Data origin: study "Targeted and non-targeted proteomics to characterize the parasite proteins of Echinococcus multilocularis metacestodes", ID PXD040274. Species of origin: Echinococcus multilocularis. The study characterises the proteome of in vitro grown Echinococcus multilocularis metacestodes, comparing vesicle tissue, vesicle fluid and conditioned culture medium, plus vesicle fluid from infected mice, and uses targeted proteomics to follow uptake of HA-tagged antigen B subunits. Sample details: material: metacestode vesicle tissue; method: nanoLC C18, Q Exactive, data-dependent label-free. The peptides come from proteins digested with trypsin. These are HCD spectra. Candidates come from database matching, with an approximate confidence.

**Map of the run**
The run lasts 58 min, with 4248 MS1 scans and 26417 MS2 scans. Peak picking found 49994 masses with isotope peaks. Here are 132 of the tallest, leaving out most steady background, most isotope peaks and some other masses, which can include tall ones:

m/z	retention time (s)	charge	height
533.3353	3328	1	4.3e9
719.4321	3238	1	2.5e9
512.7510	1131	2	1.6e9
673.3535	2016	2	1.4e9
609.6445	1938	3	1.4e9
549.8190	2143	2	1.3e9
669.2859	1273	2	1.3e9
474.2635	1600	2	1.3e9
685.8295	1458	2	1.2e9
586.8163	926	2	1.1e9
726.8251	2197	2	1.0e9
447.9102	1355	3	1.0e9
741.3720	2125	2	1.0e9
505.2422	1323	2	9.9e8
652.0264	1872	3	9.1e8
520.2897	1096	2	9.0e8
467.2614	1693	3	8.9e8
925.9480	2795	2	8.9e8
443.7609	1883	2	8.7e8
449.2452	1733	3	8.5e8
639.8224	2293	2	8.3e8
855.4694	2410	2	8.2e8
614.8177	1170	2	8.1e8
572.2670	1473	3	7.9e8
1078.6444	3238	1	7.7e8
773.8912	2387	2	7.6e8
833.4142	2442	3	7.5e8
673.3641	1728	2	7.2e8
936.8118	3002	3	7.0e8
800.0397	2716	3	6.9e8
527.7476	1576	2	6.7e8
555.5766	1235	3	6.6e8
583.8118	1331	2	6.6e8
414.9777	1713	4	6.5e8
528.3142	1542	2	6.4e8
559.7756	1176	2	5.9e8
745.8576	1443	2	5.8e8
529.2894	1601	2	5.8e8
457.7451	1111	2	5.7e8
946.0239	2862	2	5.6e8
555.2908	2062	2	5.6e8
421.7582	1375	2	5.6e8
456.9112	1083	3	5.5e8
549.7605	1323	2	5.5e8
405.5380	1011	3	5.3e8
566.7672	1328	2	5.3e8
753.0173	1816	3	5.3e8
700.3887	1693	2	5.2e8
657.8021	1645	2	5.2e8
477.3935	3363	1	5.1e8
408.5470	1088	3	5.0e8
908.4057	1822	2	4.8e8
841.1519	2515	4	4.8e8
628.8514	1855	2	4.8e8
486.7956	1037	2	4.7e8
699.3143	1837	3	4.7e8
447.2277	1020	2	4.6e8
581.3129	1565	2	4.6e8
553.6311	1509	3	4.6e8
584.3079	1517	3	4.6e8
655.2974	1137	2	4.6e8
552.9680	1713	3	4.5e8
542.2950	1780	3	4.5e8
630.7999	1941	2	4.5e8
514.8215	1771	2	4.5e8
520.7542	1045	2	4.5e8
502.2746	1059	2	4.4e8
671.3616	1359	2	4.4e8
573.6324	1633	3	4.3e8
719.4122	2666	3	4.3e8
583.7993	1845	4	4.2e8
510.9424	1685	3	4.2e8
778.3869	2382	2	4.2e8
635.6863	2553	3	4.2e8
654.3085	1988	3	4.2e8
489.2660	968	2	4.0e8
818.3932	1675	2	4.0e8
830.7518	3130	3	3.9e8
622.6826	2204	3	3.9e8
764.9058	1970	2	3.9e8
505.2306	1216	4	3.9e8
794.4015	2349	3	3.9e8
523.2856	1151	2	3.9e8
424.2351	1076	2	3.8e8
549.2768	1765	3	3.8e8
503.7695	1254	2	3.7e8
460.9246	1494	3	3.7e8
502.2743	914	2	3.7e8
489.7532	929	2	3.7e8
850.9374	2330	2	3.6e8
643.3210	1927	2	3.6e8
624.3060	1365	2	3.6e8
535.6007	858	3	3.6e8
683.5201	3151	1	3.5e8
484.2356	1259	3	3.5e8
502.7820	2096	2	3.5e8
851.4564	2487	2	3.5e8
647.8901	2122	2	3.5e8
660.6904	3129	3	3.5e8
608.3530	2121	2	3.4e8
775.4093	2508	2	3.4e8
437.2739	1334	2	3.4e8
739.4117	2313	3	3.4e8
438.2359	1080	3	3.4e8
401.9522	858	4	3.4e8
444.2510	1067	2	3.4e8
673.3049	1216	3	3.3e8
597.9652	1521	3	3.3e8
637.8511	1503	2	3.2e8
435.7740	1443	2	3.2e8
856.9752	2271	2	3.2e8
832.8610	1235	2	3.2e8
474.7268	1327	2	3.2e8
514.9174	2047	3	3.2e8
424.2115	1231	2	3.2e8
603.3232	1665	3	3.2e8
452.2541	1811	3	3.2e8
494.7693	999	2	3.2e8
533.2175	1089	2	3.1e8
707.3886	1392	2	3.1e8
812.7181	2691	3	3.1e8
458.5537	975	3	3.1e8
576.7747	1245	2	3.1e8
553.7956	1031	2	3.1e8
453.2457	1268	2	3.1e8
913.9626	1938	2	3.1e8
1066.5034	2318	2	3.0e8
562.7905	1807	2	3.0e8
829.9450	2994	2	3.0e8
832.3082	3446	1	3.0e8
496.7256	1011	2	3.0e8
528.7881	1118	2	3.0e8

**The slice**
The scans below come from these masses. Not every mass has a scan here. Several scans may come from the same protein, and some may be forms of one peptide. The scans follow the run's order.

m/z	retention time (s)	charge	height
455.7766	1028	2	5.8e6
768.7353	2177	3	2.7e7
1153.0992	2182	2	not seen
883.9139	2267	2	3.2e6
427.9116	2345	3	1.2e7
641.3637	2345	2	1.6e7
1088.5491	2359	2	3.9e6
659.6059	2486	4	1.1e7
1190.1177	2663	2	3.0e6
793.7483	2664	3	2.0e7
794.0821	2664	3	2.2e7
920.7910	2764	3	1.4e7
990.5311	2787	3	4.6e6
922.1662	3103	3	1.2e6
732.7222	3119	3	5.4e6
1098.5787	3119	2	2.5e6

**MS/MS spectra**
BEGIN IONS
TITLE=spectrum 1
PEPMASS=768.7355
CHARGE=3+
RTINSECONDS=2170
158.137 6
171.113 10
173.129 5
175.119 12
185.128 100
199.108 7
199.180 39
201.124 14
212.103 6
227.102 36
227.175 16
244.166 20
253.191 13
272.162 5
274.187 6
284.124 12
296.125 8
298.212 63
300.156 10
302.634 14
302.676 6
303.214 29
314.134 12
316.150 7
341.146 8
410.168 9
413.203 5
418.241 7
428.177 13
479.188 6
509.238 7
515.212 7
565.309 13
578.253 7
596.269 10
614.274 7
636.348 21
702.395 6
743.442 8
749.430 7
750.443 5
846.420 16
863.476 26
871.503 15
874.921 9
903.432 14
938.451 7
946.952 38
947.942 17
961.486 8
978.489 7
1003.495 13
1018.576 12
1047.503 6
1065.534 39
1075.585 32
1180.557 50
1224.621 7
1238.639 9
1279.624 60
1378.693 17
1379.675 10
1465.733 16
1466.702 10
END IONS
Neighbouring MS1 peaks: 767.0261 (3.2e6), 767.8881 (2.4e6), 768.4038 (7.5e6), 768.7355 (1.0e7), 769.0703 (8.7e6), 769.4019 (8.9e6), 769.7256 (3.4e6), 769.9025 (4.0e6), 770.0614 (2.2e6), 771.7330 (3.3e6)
Match: AIIISGGPESVVDSDNLAFDRK at M+1
P(correct): 0.99
From: GMP synthase (glutamine-hydrolyzing) (EmuJ_001198000, A0A068XUU5)
What each peak is:
303.214	y2
418.241	y3
565.309	y4
636.348	y5
749.430	y6
863.476	y7
978.489	y8
1065.534	y9
1180.557	y10
1279.624	y11
1378.693	y12
1465.733	y13
846.420	y15++
874.921	y16++
903.432	y17++
946.952	y18++
1003.495	y19++
185.128	b2
298.212	b3
961.486	y8-NH3
938.451	y18-NH3++
173.129	IS-CO internal
199.108	PE-CO internal
199.180	II-CO internal
201.124	IS internal
212.103	GGP internal
227.102	PE internal
227.175	II internal
284.124	GPE internal
296.125	PES-H2O internal
314.134	PES internal
316.150	ESV internal
341.146	GGPE internal
413.203	PESV internal

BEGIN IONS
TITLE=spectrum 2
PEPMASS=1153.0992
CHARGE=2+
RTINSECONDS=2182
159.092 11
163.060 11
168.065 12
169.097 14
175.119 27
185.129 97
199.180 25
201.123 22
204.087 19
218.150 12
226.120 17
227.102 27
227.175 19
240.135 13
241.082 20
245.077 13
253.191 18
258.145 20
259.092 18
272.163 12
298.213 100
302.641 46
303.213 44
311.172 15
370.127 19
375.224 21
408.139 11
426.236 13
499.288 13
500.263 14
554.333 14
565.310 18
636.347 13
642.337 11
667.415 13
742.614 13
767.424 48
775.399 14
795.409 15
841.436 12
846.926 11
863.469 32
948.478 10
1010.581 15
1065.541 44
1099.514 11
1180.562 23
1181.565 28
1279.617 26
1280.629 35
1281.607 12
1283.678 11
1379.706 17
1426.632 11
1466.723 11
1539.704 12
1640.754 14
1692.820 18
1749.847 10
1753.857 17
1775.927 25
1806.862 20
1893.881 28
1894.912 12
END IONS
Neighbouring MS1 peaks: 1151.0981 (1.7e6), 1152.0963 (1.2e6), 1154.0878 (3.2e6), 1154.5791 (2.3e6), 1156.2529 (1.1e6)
Match: AIIISGGPESVVDSDNLAFDRK at M+2
P(correct): 0.90
From: GMP synthase (glutamine-hydrolyzing) (EmuJ_001198000, A0A068XUU5)
What each peak is:
303.213	y2
565.310	y4
636.347	y5
863.469	y7
1065.541	y9
1180.562	y10
185.129	b2
298.213	b3
240.135	ISG-H2O internal
258.145	ISG internal
1181.565	y10 isotope

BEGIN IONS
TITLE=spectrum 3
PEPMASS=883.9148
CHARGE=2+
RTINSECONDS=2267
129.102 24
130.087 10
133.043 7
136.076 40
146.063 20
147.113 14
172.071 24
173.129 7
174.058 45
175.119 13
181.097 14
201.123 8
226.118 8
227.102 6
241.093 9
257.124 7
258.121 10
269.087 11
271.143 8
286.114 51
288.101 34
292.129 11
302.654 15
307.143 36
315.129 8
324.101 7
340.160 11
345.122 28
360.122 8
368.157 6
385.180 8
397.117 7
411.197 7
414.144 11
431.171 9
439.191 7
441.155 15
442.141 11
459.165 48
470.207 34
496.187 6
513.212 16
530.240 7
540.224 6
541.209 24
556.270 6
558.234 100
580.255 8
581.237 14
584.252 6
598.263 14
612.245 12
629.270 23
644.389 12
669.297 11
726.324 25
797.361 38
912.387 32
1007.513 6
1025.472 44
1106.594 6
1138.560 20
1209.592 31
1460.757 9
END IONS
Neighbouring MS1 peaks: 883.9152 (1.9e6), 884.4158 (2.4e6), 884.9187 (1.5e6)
Match: (+42.01)-MNGNVAILDAGAQYC(+57.02)K
P(correct): 0.99
From: GMP synthase (glutamine-hydrolyzing) (EmuJ_001198000, A0A068XUU5)
What each peak is:
147.113	y1
307.143	y2
470.207	y3
598.263	y4
669.297	y5
726.324	y6
797.361	y7
912.387	y8
1025.472	y9
1138.560	y10
1209.592	y11
174.058	b1
288.101	b2
345.122	b3
459.165	b4
558.234	b5
629.270	b6
129.102	y1-H2O
130.087	y1-NH3
580.255	y4-H2O
581.237	y4-NH3
441.155	b4-H2O
442.141	b4-NH3
540.224	b5-H2O
541.209	b5-NH3
612.245	b6-NH3
146.063	a1
431.171	a4
530.240	a5
172.071	NG internal
257.124	GAQ internal
286.114	NGN internal
292.129	QY internal
315.129	DAGA internal
324.101	YC(+57.02) internal
385.180	NGNV internal
133.043	Imm-C(cam)
136.076	Imm-Y

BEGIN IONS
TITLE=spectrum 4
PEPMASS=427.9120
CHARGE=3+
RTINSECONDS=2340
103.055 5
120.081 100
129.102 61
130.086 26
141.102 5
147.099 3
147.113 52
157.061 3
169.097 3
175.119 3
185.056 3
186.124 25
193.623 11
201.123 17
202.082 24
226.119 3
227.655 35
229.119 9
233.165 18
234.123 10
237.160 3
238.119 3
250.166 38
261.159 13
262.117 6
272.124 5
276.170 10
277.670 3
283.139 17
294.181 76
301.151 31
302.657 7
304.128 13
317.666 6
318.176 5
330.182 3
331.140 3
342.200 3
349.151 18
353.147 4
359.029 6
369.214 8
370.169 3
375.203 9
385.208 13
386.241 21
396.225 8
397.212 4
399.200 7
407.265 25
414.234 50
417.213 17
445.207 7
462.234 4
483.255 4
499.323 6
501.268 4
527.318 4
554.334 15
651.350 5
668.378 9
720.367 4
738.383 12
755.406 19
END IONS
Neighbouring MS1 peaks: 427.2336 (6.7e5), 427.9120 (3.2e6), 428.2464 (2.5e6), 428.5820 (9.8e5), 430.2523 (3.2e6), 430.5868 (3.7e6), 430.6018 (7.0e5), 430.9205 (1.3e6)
Match: GKDILSNFLFK
P(correct): 0.99
From: GMP synthase (glutamine-hydrolyzing) (EmuJ_001198000, A0A068XUU5)
What each peak is:
147.113	y1
294.181	y2
407.265	y3
554.334	y4
277.670	y4++
668.378	y5
755.406	y6
186.124	b2
301.151	b3
414.234	b4
527.318	b5
129.102	y1-H2O
130.086	y1-NH3
276.170	y2-H2O
651.350	y5-NH3
738.383	y6-NH3
169.097	b2-NH3
283.139	b3-H2O
396.225	b4-H2O
397.212	b4-NH3
386.241	a4
499.323	a5
201.123	LS internal
202.082	SN internal
229.119	DI internal
233.165	FL-CO internal
234.123	NF-CO internal
261.159	FL internal
262.117	NF internal
331.140	SNF-H2O internal
342.200	DIL internal
349.151	SNF internal
375.203	NFL internal
462.234	LSNF internal
120.081	Imm-F

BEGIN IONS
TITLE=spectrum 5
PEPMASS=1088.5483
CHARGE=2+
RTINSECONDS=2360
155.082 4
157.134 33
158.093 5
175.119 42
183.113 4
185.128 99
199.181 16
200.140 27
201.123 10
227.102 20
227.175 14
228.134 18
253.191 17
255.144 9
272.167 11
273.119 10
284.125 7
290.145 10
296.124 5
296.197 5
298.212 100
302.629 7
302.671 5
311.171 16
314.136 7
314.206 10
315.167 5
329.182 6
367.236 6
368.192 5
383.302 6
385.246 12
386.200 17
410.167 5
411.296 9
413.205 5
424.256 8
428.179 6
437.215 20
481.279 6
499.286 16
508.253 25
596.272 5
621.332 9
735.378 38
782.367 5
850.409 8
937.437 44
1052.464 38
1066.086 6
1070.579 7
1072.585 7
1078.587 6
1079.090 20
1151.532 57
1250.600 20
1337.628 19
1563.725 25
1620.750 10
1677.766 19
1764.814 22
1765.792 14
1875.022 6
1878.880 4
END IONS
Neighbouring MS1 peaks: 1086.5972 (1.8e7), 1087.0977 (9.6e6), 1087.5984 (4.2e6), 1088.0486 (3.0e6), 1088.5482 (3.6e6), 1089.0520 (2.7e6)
Match: AIIISGGPESVVDSDNLAFDR at M+1
P(correct): 0.99
From: GMP synthase (glutamine-hydrolyzing) (EmuJ_001198000, A0A068XUU5)
What each peak is:
175.119	y1
290.145	y2
437.215	y3
508.253	y4
621.332	y5
735.378	y6
850.409	y7
937.437	y8
1052.464	y9
1151.532	y10
1250.600	y11
1337.628	y12
1563.725	y14
782.367	y14++
1620.750	y15
1677.766	y16
1764.814	y17
185.128	b2
298.212	b3
411.296	b4
158.093	y1-NH3
273.119	y2-NH3
157.134	a2
383.302	a4
155.082	GP internal
183.113	IS-H2O internal
199.181	II-CO internal
200.140	NL-CO internal
201.123	IS internal
227.102	PE internal
227.175	II internal
228.134	NL internal
284.125	GPE internal
296.124	PES-H2O internal
296.197	IIS-H2O internal
314.136	PES internal
314.206	IIS internal
315.167	ISGG internal
413.205	PESV internal

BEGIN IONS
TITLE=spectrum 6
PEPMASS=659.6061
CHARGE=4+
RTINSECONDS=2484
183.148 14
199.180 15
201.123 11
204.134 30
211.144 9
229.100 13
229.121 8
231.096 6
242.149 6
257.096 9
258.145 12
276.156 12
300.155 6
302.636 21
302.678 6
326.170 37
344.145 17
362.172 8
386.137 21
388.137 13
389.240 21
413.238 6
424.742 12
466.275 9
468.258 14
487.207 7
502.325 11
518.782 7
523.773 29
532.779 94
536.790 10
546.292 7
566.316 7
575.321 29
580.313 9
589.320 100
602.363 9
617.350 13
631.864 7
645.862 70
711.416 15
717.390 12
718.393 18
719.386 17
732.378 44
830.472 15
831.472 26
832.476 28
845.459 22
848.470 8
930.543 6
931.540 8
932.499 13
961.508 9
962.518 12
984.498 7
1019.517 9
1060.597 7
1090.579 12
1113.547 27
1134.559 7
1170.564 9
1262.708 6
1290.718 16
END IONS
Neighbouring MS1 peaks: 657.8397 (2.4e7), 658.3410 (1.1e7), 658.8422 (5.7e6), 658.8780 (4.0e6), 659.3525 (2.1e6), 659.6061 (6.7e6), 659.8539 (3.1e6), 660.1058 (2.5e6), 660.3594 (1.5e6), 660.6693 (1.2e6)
Match: VRELNVHSEILPLDSSLDDILEK at M+1
P(correct): 0.99
From: GMP synthase (glutamine-hydrolyzing) (EmuJ_001198000, A0A068XUU5)
What each peak is:
276.156	y2
389.240	y3
502.325	y4
617.350	y5
732.378	y6
845.459	y7
932.499	y8
1134.559	y10
711.416	b6
848.470	b7
424.742	b7++
468.258	b8++
532.779	b9++
589.320	b10++
1290.718	b11
645.862	b11++
258.145	y2-H2O
523.773	b9-H2O++
580.313	b10-H2O++
183.148	LP-CO internal
201.123	SL internal
211.144	LP internal
229.121	LD internal
326.170	PLD internal
344.145	LDD internal

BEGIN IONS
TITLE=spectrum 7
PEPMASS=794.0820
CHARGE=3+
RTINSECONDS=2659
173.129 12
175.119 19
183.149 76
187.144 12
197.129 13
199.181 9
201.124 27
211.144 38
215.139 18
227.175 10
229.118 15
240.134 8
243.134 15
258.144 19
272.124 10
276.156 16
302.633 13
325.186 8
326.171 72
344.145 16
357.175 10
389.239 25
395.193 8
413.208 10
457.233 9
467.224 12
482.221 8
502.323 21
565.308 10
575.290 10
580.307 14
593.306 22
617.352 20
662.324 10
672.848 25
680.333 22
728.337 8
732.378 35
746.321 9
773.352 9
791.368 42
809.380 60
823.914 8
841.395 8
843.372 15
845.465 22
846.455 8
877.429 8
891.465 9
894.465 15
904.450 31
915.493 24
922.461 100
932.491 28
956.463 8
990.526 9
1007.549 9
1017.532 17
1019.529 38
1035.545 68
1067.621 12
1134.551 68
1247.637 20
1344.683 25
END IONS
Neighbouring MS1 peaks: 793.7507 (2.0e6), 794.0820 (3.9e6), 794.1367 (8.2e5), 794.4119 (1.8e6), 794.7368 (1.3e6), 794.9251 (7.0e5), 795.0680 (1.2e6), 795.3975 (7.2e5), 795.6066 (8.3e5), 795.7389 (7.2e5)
Match: ELNVHSEILPLDSSLDDILEK at M+1
P(correct): 0.99
From: GMP synthase (glutamine-hydrolyzing) (EmuJ_001198000, A0A068XUU5)
What each peak is:
276.156	y2
389.239	y3
502.323	y4
617.352	y5
732.378	y6
845.465	y7
932.491	y8
1019.529	y9
1134.551	y10
1247.637	y11
1344.683	y12
672.848	y12++
243.134	b2
357.175	b3
593.306	b5
680.333	b6
809.380	b7
922.461	b8
1035.545	b9
258.144	y2-H2O
575.290	b5-H2O
662.324	b6-H2O
791.368	b7-H2O
904.450	b8-H2O
1017.532	b9-H2O
215.139	a2
565.308	a5
894.465	a8
1007.549	a9
173.129	SL-CO internal
183.149	LP-CO internal
199.181	IL-CO internal
201.124	SL internal
211.144	LP internal
227.175	IL internal
229.118	LD internal
326.171	PLD internal
344.145	LDD internal
467.224	HSEI internal

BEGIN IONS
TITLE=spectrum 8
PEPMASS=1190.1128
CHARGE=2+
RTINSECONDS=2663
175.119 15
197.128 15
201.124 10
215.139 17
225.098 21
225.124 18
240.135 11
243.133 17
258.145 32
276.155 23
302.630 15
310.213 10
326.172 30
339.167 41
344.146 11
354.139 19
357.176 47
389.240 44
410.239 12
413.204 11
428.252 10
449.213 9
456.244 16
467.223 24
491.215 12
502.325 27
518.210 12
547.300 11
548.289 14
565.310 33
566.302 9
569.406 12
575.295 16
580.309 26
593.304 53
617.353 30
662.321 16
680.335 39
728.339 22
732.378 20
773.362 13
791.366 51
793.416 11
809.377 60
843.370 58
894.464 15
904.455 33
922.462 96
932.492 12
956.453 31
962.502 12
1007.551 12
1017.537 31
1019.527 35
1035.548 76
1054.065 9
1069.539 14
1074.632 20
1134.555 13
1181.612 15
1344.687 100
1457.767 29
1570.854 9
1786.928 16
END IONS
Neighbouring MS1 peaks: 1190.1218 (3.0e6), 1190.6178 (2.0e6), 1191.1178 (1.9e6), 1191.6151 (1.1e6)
Match: ELNVHSEILPLDSSLDDILEK
P(correct): 0.99
From: GMP synthase (glutamine-hydrolyzing) (EmuJ_001198000, A0A068XUU5)
What each peak is:
276.155	y2
389.240	y3
502.325	y4
617.353	y5
732.378	y6
932.492	y8
1019.527	y9
1134.555	y10
1344.687	y12
1457.767	y13
1570.854	y14
1786.928	y16
962.502	y17++
243.133	b2
357.176	b3
456.244	b4
593.304	b5
680.335	b6
809.377	b7
922.462	b8
1035.548	b9
258.145	y2-H2O
225.124	b2-H2O
339.167	b3-H2O
575.295	b5-H2O
662.321	b6-H2O
791.366	b7-H2O
904.455	b8-H2O
1017.537	b9-H2O
215.139	a2
428.252	a4
565.310	a5
894.464	a8
1007.551	a9
1181.612	prec-NH3++
201.124	SL internal
225.098	HS internal
326.172	PLD internal
344.146	LDD internal
354.139	HSE internal
413.204	PLDS internal
467.223	HSEI internal

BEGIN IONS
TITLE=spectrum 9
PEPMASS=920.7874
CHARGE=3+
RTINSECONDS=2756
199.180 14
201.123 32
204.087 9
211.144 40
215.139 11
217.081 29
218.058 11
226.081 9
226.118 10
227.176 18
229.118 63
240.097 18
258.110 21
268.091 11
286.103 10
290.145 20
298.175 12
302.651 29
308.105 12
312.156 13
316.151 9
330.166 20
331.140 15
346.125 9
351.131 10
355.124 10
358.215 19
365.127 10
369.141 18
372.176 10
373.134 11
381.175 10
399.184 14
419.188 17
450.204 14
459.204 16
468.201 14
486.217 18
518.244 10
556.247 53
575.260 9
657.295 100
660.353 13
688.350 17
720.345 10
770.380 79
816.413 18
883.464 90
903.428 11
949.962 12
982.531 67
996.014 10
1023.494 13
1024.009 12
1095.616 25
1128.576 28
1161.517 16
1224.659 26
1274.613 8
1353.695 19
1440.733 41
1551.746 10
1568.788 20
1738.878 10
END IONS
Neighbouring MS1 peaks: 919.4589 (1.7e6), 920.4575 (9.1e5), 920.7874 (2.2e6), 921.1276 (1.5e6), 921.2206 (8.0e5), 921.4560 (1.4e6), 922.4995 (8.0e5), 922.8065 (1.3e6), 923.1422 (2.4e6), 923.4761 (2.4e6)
Match: LDTSSPLFC(+57.02)GLQSEEIVLLTHEDR at M+1
P(correct): 0.99
From: GMP synthase (glutamine-hydrolyzing) (EmuJ_001198000, A0A068XUU5)
What each peak is:
290.145	y2
419.188	y3
556.247	y4
657.295	y5
770.380	y6
883.464	y7
982.531	y8
1095.616	y9
1224.659	y10
1353.695	y11
1440.733	y12
1568.788	y13
949.962	y16++
1023.494	y17++
1128.576	y19++
229.118	b2
330.166	b3
312.156	b3-H2O
399.184	b4-H2O
486.217	b5-H2O
201.123	a2
199.180	LL-CO internal
211.144	PL internal
215.139	LT internal
217.081	DT internal
218.058	C(+57.02)G internal
227.176	LL internal
298.175	SPL internal
308.105	FC(+57.02) internal
331.140	C(+57.02)GL internal
346.125	SEE internal
358.215	PLF internal
365.127	FC(+57.02)G internal
372.176	EEI internal
459.204	C(+57.02)GLQ internal
518.244	PLFC(+57.02) internal
575.260	PLFC(+57.02)G internal
688.350	PLFC(+57.02)GL internal

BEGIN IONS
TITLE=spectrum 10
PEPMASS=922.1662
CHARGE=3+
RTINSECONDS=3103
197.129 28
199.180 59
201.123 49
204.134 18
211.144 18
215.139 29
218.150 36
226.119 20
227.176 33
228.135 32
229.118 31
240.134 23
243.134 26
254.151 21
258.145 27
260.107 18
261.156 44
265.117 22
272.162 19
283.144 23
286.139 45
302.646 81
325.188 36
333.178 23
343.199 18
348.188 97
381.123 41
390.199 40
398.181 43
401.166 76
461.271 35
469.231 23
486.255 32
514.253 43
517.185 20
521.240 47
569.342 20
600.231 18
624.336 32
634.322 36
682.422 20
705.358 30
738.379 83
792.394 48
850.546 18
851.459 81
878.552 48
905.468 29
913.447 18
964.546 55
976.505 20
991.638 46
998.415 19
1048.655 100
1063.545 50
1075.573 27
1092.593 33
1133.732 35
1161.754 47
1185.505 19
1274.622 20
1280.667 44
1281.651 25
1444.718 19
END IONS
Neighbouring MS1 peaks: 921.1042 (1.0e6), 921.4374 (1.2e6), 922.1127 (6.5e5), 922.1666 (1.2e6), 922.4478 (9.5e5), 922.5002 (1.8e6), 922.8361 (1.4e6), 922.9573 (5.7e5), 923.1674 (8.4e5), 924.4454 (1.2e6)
Match: ILEGRLPVLGIC(+57.02)YGMQLINYLSGGK
P(correct): 0.99
From: GMP synthase (glutamine-hydrolyzing) (EmuJ_001198000, A0A068XUU5)
What each peak is:
204.134	y2
261.156	y3
348.188	y4
461.271	y5
624.336	y6
738.379	y7
851.459	y8
964.546	y9
1092.593	y10
1280.667	y12
227.176	b2
569.342	b5
682.422	b6
878.552	b8
991.638	b9
1048.655	b10
1075.573	y10-NH3
199.180	a2
850.546	a8
240.134	LSG-H2O internal
258.145	LSG internal
381.123	C(+57.02)YG internal

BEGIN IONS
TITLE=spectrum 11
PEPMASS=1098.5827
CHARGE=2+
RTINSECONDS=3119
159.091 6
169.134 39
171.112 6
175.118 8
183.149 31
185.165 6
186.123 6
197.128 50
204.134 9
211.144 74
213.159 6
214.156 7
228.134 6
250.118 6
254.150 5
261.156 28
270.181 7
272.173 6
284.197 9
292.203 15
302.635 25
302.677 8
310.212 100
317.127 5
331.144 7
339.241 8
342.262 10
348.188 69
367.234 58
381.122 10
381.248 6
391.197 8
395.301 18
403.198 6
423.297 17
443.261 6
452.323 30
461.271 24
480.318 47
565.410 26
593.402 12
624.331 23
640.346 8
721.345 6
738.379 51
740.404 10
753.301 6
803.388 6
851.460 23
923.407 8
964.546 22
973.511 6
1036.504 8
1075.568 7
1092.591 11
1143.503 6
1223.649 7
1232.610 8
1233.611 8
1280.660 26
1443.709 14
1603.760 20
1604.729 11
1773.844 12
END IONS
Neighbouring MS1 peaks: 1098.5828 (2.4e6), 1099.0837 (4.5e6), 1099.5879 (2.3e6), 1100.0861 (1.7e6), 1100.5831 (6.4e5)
Compared with scan 10, the neutral mass is about 568.33 Da lighter. The peaks in common include that scan's y4, y5, y6, y7, y8, y9, y10 and y12. Moved by the same mass: that scan's b10 to 480.318 (b5 here).
Match: LPVLGIC(+57.02)YGMQLINYLSGGK
P(correct): 0.99
From: GMP synthase (glutamine-hydrolyzing) (EmuJ_001198000, A0A068XUU5)
What each peak is:
204.134	y2
261.156	y3
348.188	y4
461.271	y5
624.331	y6
738.379	y7
851.460	y8
964.546	y9
1092.591	y10
1223.649	y11
1280.660	y12
1603.760	y14
1773.844	y16
211.144	b2
310.212	b3
423.297	b4
480.318	b5
593.402	b6
973.511	b9
1232.610	b11
186.123	y2-H2O
443.261	y5-H2O
721.345	y7-NH3
1075.568	y10-NH3
292.203	b3-H2O
183.149	a2
395.301	a4
452.323	a5
565.410	a6
169.134	PV-CO internal
171.112	LG internal
185.165	VL-CO internal
197.128	PV internal
213.159	VL internal
228.134	IN internal
270.181	VLG internal
284.197	LGI internal
317.127	GMQ internal
331.144	GIC(+57.02) internal
367.234	PVLG internal
381.122	C(+57.02)YG internal
391.197	INY internal
640.346	PVLGIC(+57.02) internal
1233.611	b11 isotope

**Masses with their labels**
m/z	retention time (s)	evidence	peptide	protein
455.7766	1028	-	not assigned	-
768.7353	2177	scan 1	AIIISGGPESVVDSDNLAFDRK at M+1	GMP synthase (glutamine-hydrolyzing) (A0A068XUU5)
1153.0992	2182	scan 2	AIIISGGPESVVDSDNLAFDRK at M+2	GMP synthase (glutamine-hydrolyzing) (A0A068XUU5)
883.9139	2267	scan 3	(+42.01)-MNGNVAILDAGAQYC(+57.02)K	GMP synthase (glutamine-hydrolyzing) (A0A068XUU5)
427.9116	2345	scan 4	GKDILSNFLFK	GMP synthase (glutamine-hydrolyzing) (A0A068XUU5)
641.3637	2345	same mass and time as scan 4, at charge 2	GKDILSNFLFK	GMP synthase (glutamine-hydrolyzing) (A0A068XUU5)
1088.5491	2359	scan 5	AIIISGGPESVVDSDNLAFDR at M+1	GMP synthase (glutamine-hydrolyzing) (A0A068XUU5)
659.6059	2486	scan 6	VRELNVHSEILPLDSSLDDILEK at M+1	GMP synthase (glutamine-hydrolyzing) (A0A068XUU5)
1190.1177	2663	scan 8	ELNVHSEILPLDSSLDDILEK	GMP synthase (glutamine-hydrolyzing) (A0A068XUU5)
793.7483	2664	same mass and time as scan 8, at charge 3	ELNVHSEILPLDSSLDDILEK	GMP synthase (glutamine-hydrolyzing) (A0A068XUU5)
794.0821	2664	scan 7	ELNVHSEILPLDSSLDDILEK at M+1	GMP synthase (glutamine-hydrolyzing) (A0A068XUU5)
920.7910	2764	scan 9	LDTSSPLFC(+57.02)GLQSEEIVLLTHEDR at M+1	GMP synthase (glutamine-hydrolyzing) (A0A068XUU5)
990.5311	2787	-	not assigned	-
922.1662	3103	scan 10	ILEGRLPVLGIC(+57.02)YGMQLINYLSGGK	GMP synthase (glutamine-hydrolyzing) (A0A068XUU5)
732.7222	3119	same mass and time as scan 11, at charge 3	LPVLGIC(+57.02)YGMQLINYLSGGK	GMP synthase (glutamine-hydrolyzing) (A0A068XUU5)
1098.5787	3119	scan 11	LPVLGIC(+57.02)YGMQLINYLSGGK	GMP synthase (glutamine-hydrolyzing) (A0A068XUU5)

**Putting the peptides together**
- Scans 1, 2, 3, 4, 5, 6, 7, 8, 9, 10 and 11: 9 peptides of GMP synthase (glutamine-hydrolyzing) (EmuJ_001198000, A0A068XUU5). These scans cover residues 1-16, 22-44, 48-94, 110-133 and 176-186 of its 725 residues.